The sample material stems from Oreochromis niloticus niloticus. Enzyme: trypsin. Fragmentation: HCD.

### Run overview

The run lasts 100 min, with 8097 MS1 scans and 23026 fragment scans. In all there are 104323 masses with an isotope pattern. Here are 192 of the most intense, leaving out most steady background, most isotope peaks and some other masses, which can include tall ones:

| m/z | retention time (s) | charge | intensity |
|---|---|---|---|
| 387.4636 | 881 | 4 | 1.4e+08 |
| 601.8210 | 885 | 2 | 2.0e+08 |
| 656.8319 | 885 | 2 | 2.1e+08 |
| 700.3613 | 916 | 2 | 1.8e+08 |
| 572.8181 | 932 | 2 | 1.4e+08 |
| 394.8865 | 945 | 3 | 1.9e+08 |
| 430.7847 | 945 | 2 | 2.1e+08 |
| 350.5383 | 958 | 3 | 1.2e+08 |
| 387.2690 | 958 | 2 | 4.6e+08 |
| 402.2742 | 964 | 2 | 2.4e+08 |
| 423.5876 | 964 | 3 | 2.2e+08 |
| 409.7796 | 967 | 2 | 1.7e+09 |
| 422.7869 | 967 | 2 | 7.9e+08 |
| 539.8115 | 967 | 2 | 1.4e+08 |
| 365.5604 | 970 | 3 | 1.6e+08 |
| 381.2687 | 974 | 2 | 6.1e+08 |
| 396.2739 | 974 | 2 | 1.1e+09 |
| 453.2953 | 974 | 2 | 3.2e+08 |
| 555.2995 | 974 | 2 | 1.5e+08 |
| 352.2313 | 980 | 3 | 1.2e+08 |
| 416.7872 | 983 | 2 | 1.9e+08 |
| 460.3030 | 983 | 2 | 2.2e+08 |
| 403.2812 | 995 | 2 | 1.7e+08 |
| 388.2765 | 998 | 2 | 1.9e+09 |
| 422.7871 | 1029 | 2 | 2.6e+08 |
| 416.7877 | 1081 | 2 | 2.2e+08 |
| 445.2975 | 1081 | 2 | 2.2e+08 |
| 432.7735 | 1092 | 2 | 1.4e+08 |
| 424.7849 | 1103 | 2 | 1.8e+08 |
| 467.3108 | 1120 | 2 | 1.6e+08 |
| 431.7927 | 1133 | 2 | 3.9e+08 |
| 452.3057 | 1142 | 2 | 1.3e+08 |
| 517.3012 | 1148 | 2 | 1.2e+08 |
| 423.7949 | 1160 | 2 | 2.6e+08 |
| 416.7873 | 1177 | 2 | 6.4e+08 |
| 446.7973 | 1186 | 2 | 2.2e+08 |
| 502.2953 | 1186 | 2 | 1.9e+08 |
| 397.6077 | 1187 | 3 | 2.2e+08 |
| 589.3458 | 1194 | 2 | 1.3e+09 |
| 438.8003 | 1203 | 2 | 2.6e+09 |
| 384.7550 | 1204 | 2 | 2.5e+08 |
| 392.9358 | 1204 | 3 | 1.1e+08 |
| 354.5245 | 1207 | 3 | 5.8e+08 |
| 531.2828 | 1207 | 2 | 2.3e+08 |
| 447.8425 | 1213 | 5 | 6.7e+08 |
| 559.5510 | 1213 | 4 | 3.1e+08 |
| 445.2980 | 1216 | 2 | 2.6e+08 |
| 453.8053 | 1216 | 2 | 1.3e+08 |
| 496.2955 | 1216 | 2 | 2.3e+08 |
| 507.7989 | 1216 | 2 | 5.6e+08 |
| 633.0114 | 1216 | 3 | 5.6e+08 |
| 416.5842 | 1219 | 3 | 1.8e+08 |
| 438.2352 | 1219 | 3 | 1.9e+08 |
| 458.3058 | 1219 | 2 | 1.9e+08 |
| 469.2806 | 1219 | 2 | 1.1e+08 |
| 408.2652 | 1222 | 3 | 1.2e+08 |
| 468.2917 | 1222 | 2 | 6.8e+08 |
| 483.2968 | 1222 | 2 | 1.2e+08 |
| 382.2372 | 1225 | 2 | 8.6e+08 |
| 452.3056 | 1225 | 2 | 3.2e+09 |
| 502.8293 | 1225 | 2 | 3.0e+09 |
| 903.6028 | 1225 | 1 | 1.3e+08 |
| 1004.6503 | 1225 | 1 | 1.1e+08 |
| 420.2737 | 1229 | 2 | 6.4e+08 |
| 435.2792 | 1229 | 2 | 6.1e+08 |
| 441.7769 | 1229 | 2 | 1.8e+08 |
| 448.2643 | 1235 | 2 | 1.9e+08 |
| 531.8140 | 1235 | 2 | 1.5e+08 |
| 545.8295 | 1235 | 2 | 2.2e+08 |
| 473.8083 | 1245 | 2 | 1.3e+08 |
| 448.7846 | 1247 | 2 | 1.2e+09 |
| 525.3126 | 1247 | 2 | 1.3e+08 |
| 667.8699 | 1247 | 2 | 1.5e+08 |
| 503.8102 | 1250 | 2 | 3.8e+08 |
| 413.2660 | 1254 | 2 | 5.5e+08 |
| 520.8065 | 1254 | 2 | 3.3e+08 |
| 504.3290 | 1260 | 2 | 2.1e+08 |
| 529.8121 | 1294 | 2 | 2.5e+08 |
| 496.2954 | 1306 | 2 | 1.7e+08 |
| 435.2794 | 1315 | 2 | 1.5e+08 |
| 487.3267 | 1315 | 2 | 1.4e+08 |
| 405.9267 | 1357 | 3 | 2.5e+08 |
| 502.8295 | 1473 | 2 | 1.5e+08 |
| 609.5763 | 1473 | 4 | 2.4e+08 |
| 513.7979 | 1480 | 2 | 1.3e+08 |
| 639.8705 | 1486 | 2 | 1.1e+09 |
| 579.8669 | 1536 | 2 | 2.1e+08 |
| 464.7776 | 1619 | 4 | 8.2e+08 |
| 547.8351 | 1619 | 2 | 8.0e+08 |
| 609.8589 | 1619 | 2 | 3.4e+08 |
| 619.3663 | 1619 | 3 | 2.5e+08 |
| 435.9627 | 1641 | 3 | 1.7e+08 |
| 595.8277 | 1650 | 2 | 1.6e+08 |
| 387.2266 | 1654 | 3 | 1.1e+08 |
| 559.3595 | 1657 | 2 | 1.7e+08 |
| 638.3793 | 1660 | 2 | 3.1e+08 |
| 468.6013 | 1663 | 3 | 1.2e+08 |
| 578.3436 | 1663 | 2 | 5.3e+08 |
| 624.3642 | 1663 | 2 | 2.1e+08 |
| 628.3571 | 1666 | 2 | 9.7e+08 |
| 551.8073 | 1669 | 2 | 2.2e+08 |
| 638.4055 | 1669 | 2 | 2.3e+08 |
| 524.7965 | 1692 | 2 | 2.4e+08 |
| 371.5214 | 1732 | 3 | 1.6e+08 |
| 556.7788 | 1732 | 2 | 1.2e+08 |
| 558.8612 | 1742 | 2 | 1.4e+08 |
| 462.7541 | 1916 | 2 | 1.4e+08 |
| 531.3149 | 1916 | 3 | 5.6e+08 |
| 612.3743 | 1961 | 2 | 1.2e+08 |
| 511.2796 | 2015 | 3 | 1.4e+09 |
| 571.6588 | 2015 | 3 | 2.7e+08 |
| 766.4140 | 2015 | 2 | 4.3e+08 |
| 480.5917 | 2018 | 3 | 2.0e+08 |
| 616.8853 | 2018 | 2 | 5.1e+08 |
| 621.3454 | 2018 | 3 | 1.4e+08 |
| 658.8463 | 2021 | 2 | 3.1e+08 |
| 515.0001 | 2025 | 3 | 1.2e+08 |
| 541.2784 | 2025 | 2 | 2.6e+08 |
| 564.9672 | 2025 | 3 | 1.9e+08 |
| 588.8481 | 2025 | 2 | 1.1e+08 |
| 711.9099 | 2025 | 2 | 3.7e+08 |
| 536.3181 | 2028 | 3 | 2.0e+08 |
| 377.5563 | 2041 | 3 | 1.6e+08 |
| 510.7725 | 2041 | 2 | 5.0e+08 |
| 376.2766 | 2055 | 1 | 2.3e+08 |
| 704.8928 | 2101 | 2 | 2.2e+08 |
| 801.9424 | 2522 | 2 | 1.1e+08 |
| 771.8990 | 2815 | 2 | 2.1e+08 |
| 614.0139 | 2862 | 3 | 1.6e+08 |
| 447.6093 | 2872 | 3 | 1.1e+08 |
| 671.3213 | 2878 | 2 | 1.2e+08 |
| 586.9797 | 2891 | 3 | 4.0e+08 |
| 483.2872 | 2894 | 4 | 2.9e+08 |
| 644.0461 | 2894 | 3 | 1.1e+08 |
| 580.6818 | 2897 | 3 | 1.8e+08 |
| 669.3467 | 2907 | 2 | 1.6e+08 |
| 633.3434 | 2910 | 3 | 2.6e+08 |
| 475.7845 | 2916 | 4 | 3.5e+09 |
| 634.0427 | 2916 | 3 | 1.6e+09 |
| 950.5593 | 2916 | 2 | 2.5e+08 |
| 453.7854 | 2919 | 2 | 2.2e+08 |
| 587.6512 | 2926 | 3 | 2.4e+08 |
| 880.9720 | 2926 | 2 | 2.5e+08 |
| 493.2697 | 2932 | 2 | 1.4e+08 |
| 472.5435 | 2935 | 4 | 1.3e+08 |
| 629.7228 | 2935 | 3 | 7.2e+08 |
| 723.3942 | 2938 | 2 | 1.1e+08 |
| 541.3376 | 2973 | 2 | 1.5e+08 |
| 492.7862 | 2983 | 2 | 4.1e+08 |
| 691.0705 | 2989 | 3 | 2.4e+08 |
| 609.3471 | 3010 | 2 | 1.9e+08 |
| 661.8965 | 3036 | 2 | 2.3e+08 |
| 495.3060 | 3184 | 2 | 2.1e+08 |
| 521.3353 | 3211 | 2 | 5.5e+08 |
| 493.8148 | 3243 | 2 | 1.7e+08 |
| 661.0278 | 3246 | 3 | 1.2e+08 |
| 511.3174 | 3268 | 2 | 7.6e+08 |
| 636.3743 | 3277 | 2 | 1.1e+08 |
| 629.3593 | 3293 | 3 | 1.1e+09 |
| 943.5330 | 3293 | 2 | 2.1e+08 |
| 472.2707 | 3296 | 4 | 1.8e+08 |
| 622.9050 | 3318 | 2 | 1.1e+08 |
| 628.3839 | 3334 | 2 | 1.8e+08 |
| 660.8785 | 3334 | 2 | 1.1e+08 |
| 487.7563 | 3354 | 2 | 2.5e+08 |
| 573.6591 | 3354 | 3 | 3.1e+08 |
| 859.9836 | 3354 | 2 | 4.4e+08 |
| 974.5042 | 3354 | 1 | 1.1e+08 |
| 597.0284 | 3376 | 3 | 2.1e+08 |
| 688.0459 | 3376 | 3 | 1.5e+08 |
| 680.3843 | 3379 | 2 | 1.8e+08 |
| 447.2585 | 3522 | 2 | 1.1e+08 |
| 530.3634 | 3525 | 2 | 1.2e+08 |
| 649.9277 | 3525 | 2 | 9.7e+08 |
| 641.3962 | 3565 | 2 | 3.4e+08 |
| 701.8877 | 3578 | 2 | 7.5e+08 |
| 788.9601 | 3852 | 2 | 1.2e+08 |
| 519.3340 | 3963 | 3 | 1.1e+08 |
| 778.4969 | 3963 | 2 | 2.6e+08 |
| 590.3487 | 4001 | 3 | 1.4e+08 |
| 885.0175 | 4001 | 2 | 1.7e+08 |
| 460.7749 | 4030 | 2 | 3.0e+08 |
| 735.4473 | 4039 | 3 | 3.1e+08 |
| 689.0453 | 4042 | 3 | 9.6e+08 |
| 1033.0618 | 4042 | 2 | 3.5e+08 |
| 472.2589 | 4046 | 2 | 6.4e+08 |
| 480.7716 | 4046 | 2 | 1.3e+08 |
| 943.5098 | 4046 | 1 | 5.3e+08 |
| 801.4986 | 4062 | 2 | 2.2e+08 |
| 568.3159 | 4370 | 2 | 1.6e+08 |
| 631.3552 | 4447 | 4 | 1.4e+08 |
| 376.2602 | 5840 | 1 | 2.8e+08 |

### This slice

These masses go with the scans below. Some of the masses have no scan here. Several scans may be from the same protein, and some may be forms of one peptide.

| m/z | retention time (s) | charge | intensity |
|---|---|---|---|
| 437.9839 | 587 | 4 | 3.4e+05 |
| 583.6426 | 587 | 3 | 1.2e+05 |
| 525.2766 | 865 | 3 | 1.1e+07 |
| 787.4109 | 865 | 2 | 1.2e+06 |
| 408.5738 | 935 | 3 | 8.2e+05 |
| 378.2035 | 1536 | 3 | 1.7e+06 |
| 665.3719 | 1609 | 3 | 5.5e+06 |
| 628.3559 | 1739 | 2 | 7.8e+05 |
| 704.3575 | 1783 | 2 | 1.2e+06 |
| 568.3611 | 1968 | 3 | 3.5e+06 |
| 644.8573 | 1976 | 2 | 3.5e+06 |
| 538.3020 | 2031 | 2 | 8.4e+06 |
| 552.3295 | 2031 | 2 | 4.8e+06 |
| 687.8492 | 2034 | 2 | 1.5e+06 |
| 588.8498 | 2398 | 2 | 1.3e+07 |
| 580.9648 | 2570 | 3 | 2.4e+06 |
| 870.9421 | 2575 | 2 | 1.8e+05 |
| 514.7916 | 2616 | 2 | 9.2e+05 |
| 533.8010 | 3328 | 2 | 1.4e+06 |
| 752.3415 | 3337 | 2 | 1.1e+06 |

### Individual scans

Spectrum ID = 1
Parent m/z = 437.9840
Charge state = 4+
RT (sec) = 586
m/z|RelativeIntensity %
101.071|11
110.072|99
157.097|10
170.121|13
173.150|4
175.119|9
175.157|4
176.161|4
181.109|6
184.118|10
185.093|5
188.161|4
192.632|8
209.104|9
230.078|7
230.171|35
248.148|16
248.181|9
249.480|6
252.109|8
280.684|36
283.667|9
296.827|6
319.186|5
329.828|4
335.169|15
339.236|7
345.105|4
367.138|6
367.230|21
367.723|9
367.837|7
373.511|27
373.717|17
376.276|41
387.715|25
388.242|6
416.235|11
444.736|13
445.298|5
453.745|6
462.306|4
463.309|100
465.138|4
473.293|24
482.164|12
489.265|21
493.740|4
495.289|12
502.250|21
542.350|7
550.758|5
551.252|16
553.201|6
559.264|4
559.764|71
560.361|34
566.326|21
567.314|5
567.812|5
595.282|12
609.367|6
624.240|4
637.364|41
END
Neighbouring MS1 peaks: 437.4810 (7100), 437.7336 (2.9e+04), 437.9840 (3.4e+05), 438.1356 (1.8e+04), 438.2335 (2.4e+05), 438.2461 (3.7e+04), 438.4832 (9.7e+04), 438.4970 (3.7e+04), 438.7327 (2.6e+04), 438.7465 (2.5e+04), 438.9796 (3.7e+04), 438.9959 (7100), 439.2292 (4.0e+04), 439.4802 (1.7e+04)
Assigned peaks:
- 376.276: y(1)
- 463.309: y(2)
- 560.361: y(3)
- 280.684: y(3)++
- 373.717: y(5)++
- 367.230: b(1)
- 184.118: b(1)++
- 495.289: b(2)
- 248.148: b(2)++
- 566.326: b(3)
- 283.667: b(3)++
- 637.364: b(4)
- 319.186: b(4)++
- 387.715: b(5)++
- 444.736: b(6)++
- 296.827: b(6)+++
- 502.250: b(7)++
- 335.169: b(7)+++
- 559.764: b(8)++
- 373.511: b(8)+++
- 595.282: b(9)++
- 445.298: y(2)-H2O
- 542.350: y(3)-H2O
- 493.740: b(7)-NH3++
- 550.758: b(8)-H2O++
- 551.252: b(8)-NH3++
- 339.236: a(1)
- 609.367: a(4)
- 157.097: internal-PS-CO
- 181.109: internal-AH-CO
- 185.093: internal-PS
- 209.104: internal-AH
- 230.078: internal-ND
- 252.109: internal-HN
- 345.105: internal-NDD
- 367.138: internal-HND
- 482.164: internal-HNDD
- 101.071: Q immonium
- 110.072: H immonium
- 230.171: whole tag
Ranked matches:
* [TMT6plex]-HQAAHNDDAPSK[TMT6plex]: confident, 99%

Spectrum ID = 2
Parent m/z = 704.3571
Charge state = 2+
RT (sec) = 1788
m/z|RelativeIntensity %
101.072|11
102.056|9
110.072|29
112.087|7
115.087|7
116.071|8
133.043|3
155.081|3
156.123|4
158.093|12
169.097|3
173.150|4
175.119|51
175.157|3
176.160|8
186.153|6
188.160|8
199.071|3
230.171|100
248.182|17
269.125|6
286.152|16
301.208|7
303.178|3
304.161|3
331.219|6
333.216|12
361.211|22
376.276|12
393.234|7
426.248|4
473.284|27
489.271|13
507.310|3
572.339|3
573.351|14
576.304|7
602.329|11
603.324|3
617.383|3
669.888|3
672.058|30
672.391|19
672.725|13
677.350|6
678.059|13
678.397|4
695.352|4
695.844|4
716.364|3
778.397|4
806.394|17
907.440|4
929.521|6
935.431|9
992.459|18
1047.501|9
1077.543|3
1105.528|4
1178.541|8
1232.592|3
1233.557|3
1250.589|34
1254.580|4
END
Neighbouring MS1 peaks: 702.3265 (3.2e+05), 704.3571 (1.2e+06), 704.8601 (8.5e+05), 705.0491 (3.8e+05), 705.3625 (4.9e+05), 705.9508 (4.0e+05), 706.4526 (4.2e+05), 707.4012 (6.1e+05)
Assigned peaks:
- 175.119: y(1)
- 303.178: y(2)
- 473.284: y(4)
- 602.329: y(5)
- 1047.501: y(9)
- 361.211: b(1)
- 489.271: b(2)
- 576.304: b(3)
- 677.350: b(4)
- 806.394: b(5)
- 935.431: b(6)
- 992.459: b(7)
- 158.093: y(1)-NH3
- 286.152: y(2)-NH3
- 333.216: a(1)
- 778.397: a(5)
- 907.440: a(6)
- 695.352: prec-H2O++
- 695.844: prec-NH3++
- 101.072: Q immonium
- 102.056: E immonium
- 112.087: R-NH3 immonium
- 230.171: whole tag
Ranked matches:
* [TMT6plex]-MQSTEEGLQR: confident, 99%

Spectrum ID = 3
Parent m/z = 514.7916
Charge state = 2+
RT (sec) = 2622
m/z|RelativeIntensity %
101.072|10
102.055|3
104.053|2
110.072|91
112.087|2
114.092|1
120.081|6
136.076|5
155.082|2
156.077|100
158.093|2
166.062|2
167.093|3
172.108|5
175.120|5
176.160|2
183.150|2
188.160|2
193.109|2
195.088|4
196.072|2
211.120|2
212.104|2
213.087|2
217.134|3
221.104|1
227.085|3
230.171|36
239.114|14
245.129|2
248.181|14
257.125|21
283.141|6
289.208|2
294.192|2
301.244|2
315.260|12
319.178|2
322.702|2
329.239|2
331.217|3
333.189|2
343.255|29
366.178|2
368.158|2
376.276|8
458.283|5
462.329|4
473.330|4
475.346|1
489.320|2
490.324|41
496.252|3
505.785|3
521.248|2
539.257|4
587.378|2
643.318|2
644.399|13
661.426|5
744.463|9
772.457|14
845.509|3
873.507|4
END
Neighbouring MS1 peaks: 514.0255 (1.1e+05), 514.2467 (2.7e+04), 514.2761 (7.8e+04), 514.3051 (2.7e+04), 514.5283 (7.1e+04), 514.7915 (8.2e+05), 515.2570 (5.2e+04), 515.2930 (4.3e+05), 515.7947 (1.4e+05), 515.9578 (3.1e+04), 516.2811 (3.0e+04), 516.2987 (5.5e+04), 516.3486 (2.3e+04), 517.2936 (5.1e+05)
Assigned peaks:
- 156.077: y(1)
- 257.125: y(2)
- 539.257: y(5)
- 343.255: b(1)
- 490.324: b(2)
- 587.378: b(3)
- 644.399: b(4)
- 772.457: b(5)
- 873.507: b(6)
- 239.114: y(2)-H2O
- 368.158: y(3)-NH3
- 521.248: y(5)-H2O
- 315.260: a(1)
- 462.329: a(2)
- 744.463: a(5)
- 845.509: a(6)
- 505.785: prec-H2O++
- 155.082: internal-PG
- 217.134: internal-FP-CO
- 245.129: internal-FP
- 283.141: internal-PGQ
- 101.072: Q immonium
- 110.072: H immonium
- 120.081: F immonium
- 230.171: whole tag
Ranked matches:
* [TMT6plex]-IFPGQTH: confident, 98%

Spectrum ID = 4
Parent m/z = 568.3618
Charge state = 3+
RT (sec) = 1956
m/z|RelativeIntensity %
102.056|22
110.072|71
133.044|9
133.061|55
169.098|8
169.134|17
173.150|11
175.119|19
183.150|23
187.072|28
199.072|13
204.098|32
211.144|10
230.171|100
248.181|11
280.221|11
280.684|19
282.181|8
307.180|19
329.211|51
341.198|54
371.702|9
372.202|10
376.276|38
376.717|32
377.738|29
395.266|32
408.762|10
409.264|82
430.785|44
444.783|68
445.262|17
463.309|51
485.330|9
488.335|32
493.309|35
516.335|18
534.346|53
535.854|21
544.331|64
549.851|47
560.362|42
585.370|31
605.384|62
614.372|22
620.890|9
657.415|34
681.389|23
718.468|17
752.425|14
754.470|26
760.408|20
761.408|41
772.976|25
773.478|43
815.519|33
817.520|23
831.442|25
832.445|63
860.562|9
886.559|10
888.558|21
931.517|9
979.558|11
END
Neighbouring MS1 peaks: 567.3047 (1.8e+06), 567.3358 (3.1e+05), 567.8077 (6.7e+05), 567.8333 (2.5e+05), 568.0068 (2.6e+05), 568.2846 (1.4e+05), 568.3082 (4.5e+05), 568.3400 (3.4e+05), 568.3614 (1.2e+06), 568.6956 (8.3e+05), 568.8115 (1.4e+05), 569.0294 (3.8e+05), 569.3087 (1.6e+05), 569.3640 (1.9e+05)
Assigned peaks:
- 376.276: y(1)
- 463.309: y(2)
- 534.346: y(3)
- 605.384: y(4)
- 718.468: y(5)
- 815.519: y(6)
- 886.559: y(7)
- 817.520: b(3)
- 409.264: b(3)++
- 888.558: b(4)
- 444.783: b(4)++
- 493.309: b(5)++
- 549.851: b(6)++
- 585.370: b(7)++
- 620.890: b(8)++
- 516.335: y(3)-H2O
- 860.562: a(4)
- 282.181: internal-APL
- 102.056: E immonium
- 230.171: whole tag
Ranked matches:
* [TMT6plex]-K[TMT6plex]TEAPLAASK[TMT6plex]: confident, 99%

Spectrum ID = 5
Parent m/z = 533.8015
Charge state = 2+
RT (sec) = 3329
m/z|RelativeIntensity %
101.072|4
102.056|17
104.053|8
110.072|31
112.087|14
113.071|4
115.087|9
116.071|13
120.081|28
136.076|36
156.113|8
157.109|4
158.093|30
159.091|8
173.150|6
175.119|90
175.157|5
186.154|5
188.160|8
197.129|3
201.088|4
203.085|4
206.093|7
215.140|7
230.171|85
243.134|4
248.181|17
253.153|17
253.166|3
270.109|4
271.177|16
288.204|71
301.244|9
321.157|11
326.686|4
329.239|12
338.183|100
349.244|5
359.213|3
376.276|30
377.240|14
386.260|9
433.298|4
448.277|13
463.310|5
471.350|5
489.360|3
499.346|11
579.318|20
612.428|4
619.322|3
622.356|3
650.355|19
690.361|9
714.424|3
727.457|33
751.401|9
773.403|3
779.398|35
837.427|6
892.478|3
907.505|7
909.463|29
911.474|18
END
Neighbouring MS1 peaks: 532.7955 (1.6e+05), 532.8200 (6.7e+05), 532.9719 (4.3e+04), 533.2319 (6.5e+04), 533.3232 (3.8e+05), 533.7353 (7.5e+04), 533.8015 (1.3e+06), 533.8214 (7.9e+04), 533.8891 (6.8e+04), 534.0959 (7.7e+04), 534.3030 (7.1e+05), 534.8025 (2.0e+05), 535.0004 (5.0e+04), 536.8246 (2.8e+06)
Assigned peaks:
- 175.119: y(1)
- 288.204: y(2)
- 619.322: y(5)
- 690.361: y(6)
- 377.240: b(1)
- 448.277: b(2)
- 579.318: b(3)
- 650.355: b(4)
- 779.398: b(5)
- 892.478: b(6)
- 157.109: y(1)-H2O
- 158.093: y(1)-NH3
- 271.177: y(2)-NH3
- 349.244: a(1)
- 622.356: a(4)
- 751.401: a(5)
- 102.056: E immonium
- 104.053: M immonium
- 112.087: R-NH3 immonium
- 120.081: F immonium
- 230.171: whole tag
Ranked matches:
* [TMT6plex]-FAMAELR: confident, 99%

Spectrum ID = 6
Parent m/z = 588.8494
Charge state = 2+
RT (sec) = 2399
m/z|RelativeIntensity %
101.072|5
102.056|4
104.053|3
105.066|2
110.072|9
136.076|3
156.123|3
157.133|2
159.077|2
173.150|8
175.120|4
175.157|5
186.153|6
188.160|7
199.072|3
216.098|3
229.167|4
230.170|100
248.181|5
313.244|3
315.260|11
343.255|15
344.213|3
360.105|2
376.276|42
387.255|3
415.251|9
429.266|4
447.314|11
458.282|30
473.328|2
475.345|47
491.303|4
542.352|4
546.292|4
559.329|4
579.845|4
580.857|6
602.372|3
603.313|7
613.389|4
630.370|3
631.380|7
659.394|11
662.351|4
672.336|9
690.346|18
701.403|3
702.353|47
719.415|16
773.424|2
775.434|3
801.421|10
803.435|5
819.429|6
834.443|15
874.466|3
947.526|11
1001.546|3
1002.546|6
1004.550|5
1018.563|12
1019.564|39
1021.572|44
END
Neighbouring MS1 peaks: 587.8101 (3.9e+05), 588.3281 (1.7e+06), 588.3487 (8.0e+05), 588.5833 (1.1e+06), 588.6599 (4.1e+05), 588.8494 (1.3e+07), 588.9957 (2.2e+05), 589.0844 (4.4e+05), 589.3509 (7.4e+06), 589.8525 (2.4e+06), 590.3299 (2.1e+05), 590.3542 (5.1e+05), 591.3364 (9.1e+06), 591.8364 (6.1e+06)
Assigned peaks: none made
Ranked matches: none found

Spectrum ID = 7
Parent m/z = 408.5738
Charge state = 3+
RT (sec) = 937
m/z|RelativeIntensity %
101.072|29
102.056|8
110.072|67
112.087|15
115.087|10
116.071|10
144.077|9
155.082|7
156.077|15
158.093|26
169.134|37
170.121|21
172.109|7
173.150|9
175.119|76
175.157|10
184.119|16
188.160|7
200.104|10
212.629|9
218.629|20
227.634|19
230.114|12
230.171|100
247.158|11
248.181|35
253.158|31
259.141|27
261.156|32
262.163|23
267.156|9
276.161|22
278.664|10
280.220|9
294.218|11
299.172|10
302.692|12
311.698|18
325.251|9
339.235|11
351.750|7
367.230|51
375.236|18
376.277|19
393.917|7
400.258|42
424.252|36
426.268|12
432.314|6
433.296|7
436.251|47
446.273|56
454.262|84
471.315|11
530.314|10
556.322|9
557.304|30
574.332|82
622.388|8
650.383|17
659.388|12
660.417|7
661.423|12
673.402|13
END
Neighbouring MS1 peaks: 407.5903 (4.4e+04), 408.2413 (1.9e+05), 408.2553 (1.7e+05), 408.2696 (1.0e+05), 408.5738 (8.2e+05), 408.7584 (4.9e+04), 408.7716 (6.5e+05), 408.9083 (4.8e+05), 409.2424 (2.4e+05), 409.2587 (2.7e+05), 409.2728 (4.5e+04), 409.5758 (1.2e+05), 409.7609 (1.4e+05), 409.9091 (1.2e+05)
Assigned peaks:
- 175.119: y(1)
- 375.236: y(3)
- 446.273: y(4)
- 574.332: y(5)
- 673.402: y(6)
- 367.230: b(1)
- 184.119: b(1)++
- 454.262: b(2)
- 227.634: b(2)++
- 650.383: b(4)
- 158.093: y(1)-NH3
- 259.141: y(2)-NH3
- 556.322: y(5)-H2O
- 557.304: y(5)-NH3
- 278.664: y(5)-H2O++
- 436.251: b(2)-H2O
- 218.629: b(2)-H2O++
- 267.156: b(3)-H2O++
- 339.235: a(1)
- 426.268: a(2)
- 622.388: a(4)
- 172.109: internal-QA-CO
- 200.104: internal-QA
- 299.172: internal-VQA
- 101.072: Q immonium
- 110.072: H immonium
- 112.087: R-NH3 immonium
- 230.171: whole tag
Ranked matches:
* [TMT6plex]-HSPVQAVTR: confident, 99%

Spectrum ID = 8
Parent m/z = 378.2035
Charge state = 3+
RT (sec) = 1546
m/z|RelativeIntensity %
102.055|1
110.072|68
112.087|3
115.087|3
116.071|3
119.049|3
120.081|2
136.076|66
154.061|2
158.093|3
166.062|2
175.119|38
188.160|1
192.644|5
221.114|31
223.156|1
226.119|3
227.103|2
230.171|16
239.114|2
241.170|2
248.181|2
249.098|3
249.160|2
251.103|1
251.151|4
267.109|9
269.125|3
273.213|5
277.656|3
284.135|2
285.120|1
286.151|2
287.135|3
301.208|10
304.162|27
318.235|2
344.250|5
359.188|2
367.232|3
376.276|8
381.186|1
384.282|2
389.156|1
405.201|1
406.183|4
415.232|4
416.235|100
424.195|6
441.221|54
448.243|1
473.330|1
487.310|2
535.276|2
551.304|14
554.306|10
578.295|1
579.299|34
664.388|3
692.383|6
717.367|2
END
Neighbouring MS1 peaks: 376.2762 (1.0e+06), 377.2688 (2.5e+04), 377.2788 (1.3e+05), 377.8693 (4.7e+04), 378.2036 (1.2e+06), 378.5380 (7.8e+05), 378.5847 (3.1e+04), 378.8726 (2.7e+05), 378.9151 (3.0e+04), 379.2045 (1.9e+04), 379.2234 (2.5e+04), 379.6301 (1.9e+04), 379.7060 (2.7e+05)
Assigned peaks: none made
Ranked matches: no peptide assigned

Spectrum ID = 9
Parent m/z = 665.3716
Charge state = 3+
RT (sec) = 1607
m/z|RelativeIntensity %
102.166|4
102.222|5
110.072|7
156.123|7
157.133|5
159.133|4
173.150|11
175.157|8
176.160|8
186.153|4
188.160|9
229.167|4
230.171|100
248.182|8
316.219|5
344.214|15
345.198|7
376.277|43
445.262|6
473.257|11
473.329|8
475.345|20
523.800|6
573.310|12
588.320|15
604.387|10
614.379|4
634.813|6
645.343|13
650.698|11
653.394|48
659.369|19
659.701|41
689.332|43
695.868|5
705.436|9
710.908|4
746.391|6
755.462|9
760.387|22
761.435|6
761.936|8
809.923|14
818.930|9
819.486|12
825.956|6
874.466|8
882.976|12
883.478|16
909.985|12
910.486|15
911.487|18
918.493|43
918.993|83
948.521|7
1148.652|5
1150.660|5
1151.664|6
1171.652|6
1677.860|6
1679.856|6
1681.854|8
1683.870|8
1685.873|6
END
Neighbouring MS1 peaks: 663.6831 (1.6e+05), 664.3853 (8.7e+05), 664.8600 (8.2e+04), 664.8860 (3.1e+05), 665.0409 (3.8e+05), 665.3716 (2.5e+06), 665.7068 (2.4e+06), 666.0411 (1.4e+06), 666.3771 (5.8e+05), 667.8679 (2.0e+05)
Assigned peaks:
- 376.277: y(1)
- 475.345: y(2)
- 604.387: y(3)
- 705.436: y(4)
- 819.486: y(5)
- 948.521: y(6)
- 653.394: y(7)++
- 710.908: y(8)++
- 761.435: y(9)++
- 825.956: y(10)++
- 344.214: b(1)
- 473.257: b(2)
- 689.332: b(4)
- 523.800: b(5)++
- 588.320: b(6)++
- 645.343: b(7)++
- 695.868: b(8)++
- 760.387: b(9)++
- 809.923: b(10)++
- 316.219: a(1)
- 445.262: a(2)
- 659.369: prec-H2O+++
- 659.701: prec-NH3+++
- 230.171: whole tag
- 761.936: y(9)++ M+1
Ranked matches:
* [TMT6plex]-NETDK[TMT6plex]ENTEVK[TMT6plex]: confident, 99%

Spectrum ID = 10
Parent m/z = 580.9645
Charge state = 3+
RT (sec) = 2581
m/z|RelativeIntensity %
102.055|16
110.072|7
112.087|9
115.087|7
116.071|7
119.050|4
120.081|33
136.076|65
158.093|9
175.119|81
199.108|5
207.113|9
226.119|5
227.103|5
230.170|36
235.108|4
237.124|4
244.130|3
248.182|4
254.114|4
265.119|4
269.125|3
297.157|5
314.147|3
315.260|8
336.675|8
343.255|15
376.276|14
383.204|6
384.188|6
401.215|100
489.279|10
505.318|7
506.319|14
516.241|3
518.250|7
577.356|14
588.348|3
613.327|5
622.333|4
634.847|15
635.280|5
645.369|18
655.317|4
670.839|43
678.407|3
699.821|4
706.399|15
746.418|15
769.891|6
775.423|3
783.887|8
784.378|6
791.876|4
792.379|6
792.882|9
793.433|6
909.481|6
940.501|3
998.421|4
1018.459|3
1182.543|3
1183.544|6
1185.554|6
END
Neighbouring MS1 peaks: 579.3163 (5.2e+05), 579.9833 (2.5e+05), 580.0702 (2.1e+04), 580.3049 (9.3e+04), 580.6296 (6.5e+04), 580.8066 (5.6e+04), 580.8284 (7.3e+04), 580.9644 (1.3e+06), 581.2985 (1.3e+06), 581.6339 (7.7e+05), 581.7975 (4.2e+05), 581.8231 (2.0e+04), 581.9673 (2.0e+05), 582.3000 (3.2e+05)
Assigned peaks:
- 175.119: y(1)
- 401.215: y(3)
- 516.241: y(4)
- 336.675: y(5)++
- 518.250: y(8)++
- 699.821: y(11)++
- 343.255: b(1)
- 506.319: b(2)
- 577.356: b(3)
- 706.399: b(4)
- 793.433: b(5)
- 940.501: b(6)
- 613.327: b(8)++
- 670.839: b(9)++
- 783.887: b(11)++
- 158.093: y(1)-NH3
- 383.204: y(3)-H2O
- 384.188: y(3)-NH3
- 655.317: y(5)-NH3
- 1018.459: y(8)-NH3
- 775.423: b(5)-H2O
- 315.260: a(1)
- 678.407: a(4)
- 199.108: internal-PE-CO
- 207.113: internal-YA-CO
- 227.103: internal-PE
- 235.108: internal-YA
- 102.055: E immonium
- 112.087: R-NH3 immonium
- 120.081: F immonium
- 136.076: Y immonium
- 230.170: whole tag
Ranked matches:
* [TMT6plex]-IYAESFERDPER: confident, 99%

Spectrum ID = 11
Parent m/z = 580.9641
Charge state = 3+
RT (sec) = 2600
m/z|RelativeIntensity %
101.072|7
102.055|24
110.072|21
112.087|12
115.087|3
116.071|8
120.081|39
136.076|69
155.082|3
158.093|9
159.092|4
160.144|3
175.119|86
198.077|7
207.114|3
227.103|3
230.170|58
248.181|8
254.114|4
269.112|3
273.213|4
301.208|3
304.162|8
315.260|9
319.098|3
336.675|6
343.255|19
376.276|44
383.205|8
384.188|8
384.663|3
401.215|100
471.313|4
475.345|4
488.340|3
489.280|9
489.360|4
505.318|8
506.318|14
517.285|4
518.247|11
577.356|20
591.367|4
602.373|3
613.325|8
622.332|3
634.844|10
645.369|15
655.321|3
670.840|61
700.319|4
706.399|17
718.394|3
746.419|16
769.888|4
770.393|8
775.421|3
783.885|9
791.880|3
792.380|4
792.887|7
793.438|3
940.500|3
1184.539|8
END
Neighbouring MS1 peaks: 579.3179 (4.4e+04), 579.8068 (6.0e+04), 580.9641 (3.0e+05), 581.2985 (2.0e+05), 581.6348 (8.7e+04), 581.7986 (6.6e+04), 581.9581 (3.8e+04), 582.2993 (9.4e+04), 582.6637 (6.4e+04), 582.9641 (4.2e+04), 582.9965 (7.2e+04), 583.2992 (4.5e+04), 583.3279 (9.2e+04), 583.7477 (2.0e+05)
The same precursor as scan 10 and at about the same time. Recurring here: scan 10's b(6), b(8)++, b(9)++, b(11)++, y(1), y(3), y(5)++ and y(8)++.
Assigned peaks:
- 175.119: y(1)
- 304.162: y(2)
- 401.215: y(3)
- 336.675: y(5)++
- 518.247: y(8)++
- 343.255: b(1)
- 506.318: b(2)
- 577.356: b(3)
- 706.399: b(4)
- 793.438: b(5)
- 940.500: b(6)
- 613.325: b(8)++
- 670.840: b(9)++
- 783.885: b(11)++
- 158.093: y(1)-NH3
- 383.205: y(3)-H2O
- 384.188: y(3)-NH3
- 655.321: y(5)-NH3
- 775.421: b(5)-H2O
- 315.260: a(1)
- 227.103: internal-PE
- 102.055: E immonium
- 112.087: R-NH3 immonium
- 120.081: F immonium
- 136.076: Y immonium
- 230.170: whole tag
Ranked matches:
* [TMT6plex]-IYAESFERDPER: confident, 99%

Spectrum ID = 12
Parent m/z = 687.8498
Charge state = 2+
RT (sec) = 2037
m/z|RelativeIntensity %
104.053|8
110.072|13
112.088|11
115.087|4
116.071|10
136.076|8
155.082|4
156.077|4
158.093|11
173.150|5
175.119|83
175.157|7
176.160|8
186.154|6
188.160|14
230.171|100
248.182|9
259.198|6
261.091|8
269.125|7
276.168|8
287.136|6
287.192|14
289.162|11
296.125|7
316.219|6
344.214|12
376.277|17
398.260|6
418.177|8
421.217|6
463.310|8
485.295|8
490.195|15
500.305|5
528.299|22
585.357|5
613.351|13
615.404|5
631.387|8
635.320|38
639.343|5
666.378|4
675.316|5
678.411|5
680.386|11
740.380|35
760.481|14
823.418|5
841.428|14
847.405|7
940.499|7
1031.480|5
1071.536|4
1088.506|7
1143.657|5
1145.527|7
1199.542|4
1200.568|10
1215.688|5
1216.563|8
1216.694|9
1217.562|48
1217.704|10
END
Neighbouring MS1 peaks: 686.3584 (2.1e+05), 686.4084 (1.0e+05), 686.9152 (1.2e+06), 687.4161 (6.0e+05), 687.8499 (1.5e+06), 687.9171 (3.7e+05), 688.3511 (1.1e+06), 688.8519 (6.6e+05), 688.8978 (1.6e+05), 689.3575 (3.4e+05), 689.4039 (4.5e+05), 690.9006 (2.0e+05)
Assigned peaks:
- 175.119: y(1)
- 635.320: y(5)
- 847.405: y(7)
- 1031.480: y(9)
- 1088.506: y(10)
- 287.192: b(1)
- 344.214: b(2)
- 528.299: b(4)
- 740.380: b(6)
- 841.428: b(7)
- 940.499: b(8)
- 1071.536: b(9)
- 158.093: y(1)-NH3
- 287.136: y(2)-NH3
- 418.177: y(3)-NH3
- 823.418: b(7)-H2O
- 259.198: a(1)
- 316.219: a(2)
- 500.305: a(4)
- 104.053: M immonium
- 112.088: R-NH3 immonium
- 230.171: whole tag
Ranked matches:
* [TMT6plex]-GGPSPDTVMER: confident, 99%

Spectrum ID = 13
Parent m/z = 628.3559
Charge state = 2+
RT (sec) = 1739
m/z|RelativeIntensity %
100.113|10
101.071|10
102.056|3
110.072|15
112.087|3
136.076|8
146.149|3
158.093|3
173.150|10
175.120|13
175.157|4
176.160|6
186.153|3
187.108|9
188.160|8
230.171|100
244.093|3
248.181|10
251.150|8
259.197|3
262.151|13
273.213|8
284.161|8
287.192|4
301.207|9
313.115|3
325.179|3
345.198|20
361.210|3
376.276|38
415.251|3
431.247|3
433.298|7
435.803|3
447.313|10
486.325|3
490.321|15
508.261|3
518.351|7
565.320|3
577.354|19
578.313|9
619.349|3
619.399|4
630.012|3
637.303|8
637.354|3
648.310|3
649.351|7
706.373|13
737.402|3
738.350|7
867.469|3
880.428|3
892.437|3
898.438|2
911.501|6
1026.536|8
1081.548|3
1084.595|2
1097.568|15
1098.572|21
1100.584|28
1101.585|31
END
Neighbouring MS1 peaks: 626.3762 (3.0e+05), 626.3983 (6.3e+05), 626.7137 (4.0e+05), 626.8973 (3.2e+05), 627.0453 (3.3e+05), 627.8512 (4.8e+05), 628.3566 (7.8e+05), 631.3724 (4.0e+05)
Assigned peaks:
- 376.276: y(1)
- 447.313: y(2)
- 518.351: y(3)
- 619.399: y(4)
- 911.501: y(6)
- 345.198: b(1)
- 508.261: b(2)
- 637.303: b(3)
- 738.350: b(4)
- 880.428: b(6)
- 619.349: prec-H2O++
- 102.056: E immonium
- 136.076: Y immonium
- 230.171: whole tag
Ranked matches:
* [TMT6plex]-DYETAAK[TMT6plex]: probable, 85%

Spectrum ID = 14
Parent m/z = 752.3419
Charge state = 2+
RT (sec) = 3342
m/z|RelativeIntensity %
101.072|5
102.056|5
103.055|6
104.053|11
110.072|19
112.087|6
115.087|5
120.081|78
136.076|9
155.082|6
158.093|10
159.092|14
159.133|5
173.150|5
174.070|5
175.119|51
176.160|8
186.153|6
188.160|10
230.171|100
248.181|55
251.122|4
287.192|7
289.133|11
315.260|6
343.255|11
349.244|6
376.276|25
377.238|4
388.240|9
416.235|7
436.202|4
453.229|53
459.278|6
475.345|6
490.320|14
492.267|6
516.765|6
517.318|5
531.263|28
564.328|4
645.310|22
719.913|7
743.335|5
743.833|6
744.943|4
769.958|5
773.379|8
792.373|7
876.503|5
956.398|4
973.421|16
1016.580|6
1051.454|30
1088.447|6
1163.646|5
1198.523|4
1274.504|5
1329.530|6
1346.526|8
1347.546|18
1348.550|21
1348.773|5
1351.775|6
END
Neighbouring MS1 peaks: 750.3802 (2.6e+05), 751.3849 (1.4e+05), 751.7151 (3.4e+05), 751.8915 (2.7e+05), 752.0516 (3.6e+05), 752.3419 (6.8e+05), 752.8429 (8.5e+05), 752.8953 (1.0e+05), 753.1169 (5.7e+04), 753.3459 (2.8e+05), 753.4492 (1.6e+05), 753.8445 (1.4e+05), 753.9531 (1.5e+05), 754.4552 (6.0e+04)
Assigned peaks:
- 175.119: y(1)
- 453.229: y(3)
- 973.421: y(8)
- 1088.447: y(9)
- 287.192: b(1)
- 416.235: b(2)
- 531.263: b(3)
- 645.310: b(4)
- 792.373: b(5)
- 1051.454: b(8)
- 1198.523: b(9)
- 158.093: y(1)-NH3
- 289.133: y(2)-NH3
- 436.202: y(3)-NH3
- 956.398: y(8)-NH3
- 388.240: a(2)
- 743.335: prec-H2O++
- 743.833: prec-NH3++
- 102.056: E immonium
- 104.053: M immonium
- 112.087: R-NH3 immonium
- 120.081: F immonium
- 230.171: whole tag
Ranked matches:
* [TMT6plex]-GEDNFGSDFMR: confident, 99%

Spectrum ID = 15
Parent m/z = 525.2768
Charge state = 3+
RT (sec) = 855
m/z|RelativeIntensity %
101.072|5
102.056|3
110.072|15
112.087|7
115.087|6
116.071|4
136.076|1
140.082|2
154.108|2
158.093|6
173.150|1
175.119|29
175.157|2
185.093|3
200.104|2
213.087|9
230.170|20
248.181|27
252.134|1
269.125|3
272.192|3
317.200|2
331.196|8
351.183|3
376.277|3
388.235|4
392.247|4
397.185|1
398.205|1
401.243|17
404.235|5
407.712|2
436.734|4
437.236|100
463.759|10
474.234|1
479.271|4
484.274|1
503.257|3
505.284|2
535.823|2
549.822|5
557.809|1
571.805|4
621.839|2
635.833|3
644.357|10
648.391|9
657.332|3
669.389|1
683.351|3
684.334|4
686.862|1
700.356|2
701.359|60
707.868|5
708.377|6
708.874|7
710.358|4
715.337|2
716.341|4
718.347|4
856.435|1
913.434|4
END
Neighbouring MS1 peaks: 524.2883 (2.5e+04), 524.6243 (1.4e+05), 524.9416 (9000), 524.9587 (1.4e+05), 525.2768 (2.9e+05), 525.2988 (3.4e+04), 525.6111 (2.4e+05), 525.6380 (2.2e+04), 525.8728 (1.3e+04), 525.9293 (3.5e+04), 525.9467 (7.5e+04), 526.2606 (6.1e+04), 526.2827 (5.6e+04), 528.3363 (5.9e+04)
Assigned peaks:
- 175.119: y(1)
- 503.257: y(4)
- 252.134: y(4)++
- 701.359: y(6)
- 351.183: y(6)++
- 913.434: y(8)
- 317.200: b(1)
- 404.235: b(2)
- 505.284: b(3)
- 331.196: b(4)++
- 437.236: b(6)++
- 571.805: b(9)++
- 635.833: b(10)++
- 700.356: b(11)++
- 158.093: y(1)-NH3
- 683.351: y(6)-H2O
- 684.334: y(6)-NH3
- 644.357: b(4)-NH3
- 856.435: b(6)-NH3
- 185.093: internal-PD-CO
- 200.104: internal-AQ
- 213.087: internal-PD
- 398.205: internal-PTAQ
- 101.072: Q immonium
- 102.056: E immonium
- 112.087: R-NH3 immonium
- 230.170: whole tag
Ranked matches:
* [TMT6plex]-SSTRPDPTAQER: confident, 99%

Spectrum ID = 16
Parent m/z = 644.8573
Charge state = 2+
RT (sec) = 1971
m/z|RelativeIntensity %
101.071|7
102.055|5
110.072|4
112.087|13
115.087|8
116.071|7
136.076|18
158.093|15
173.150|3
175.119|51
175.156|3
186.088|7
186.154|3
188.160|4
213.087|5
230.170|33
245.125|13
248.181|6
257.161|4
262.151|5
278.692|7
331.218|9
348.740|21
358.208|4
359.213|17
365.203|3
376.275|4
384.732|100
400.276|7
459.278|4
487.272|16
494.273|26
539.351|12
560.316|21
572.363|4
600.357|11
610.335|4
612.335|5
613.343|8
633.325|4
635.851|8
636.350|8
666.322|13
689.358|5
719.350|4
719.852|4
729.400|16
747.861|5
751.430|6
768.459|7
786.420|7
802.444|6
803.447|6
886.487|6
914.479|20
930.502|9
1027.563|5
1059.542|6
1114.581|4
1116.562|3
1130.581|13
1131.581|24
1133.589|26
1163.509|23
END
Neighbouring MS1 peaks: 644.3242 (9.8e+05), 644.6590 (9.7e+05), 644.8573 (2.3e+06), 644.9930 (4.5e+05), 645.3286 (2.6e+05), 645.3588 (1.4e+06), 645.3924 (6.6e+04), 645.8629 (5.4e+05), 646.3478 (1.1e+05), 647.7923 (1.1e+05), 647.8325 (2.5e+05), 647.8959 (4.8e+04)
Assigned peaks:
- 175.119: y(1)
- 262.151: y(2)
- 560.316: y(5)
- 689.358: y(6)
- 802.444: y(7)
- 930.502: y(8)
- 359.213: b(1)
- 487.272: b(2)
- 600.357: b(3)
- 729.400: b(4)
- 786.420: b(5)
- 914.479: b(6)
- 1027.563: b(7)
- 158.093: y(1)-NH3
- 245.125: y(2)-NH3
- 358.208: y(3)-NH3
- 331.218: a(1)
- 459.278: a(2)
- 572.363: a(3)
- 886.487: a(6)
- 635.851: prec-H2O++
- 636.350: prec-NH3++
- 101.071: Q immonium
- 102.055: E immonium
- 112.087: R-NH3 immonium
- 230.170: whole tag
Ranked matches:
* [TMT6plex]-EQLEGQISR: confident, 99%

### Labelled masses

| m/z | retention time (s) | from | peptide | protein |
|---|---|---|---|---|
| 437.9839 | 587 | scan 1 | [TMT6plex]-HQAAHNDDAPSK[TMT6plex] | KTN1 |
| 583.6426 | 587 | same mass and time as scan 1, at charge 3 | [TMT6plex]-HQAAHNDDAPSK[TMT6plex] | KTN1 |
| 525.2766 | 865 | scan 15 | [TMT6plex]-SSTRPDPTAQER | KTN1 |
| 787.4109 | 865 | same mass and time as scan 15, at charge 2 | [TMT6plex]-SSTRPDPTAQER | KTN1 |
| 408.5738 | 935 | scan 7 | [TMT6plex]-HSPVQAVTR | Docosahexaenoic acid omega-hydroxylase CYP4F3 (A0A669D010) |
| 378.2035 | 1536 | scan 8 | no label | - |
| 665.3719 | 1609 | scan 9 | [TMT6plex]-NETDK[TMT6plex]ENTEVK[TMT6plex] | KTN1 |
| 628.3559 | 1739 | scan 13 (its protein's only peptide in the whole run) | [TMT6plex]-DYETAAK[TMT6plex] | dnajc3a (rests on one peptide) |
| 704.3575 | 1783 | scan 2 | [TMT6plex]-MQSTEEGLQR | Docosahexaenoic acid omega-hydroxylase CYP4F3 (A0A669D010) |
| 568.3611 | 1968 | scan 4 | [TMT6plex]-K[TMT6plex]TEAPLAASK[TMT6plex] | KTN1 |
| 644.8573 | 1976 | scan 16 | [TMT6plex]-EQLEGQISR | KTN1 |
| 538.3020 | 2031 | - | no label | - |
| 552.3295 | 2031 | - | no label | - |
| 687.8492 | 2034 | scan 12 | [TMT6plex]-GGPSPDTVMER | PGM5 |
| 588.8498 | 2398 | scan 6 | no label | - |
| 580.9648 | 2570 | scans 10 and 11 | [TMT6plex]-IYAESFERDPER | PGM5 |
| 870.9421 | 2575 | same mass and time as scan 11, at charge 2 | [TMT6plex]-IYAESFERDPER | PGM5 |
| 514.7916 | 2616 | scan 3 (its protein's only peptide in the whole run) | [TMT6plex]-IFPGQTH | CMBL (rests on one peptide) |
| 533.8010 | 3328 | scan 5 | [TMT6plex]-FAMAELR | Docosahexaenoic acid omega-hydroxylase CYP4F3 (A0A669D010) |
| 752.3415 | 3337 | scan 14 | [TMT6plex]-GEDNFGSDFMR | ptpn12 |

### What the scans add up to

- Scans 1, 4, 9, 15 and 16: 5 peptides of Kinectin 1 (KTN1, A0A669EL18). These scans cover residues 180-189, 302-313, 321-331, 370-381 and 457-465 of its 1289 residues.
- Scans 2, 5 and 7: 3 peptides of Docosahexaenoic acid omega-hydroxylase CYP4F3 (LOC100712228, A0A669D010). These scans cover residues 69-78, 397-405 and 478-484 of its 565 residues.
- Scans 10, 11 and 12: 2 peptides of Phosphoglucomutase 5 (PGM5, I3KD25). These scans cover residues 137-147 and 518-529 of its 580 residues.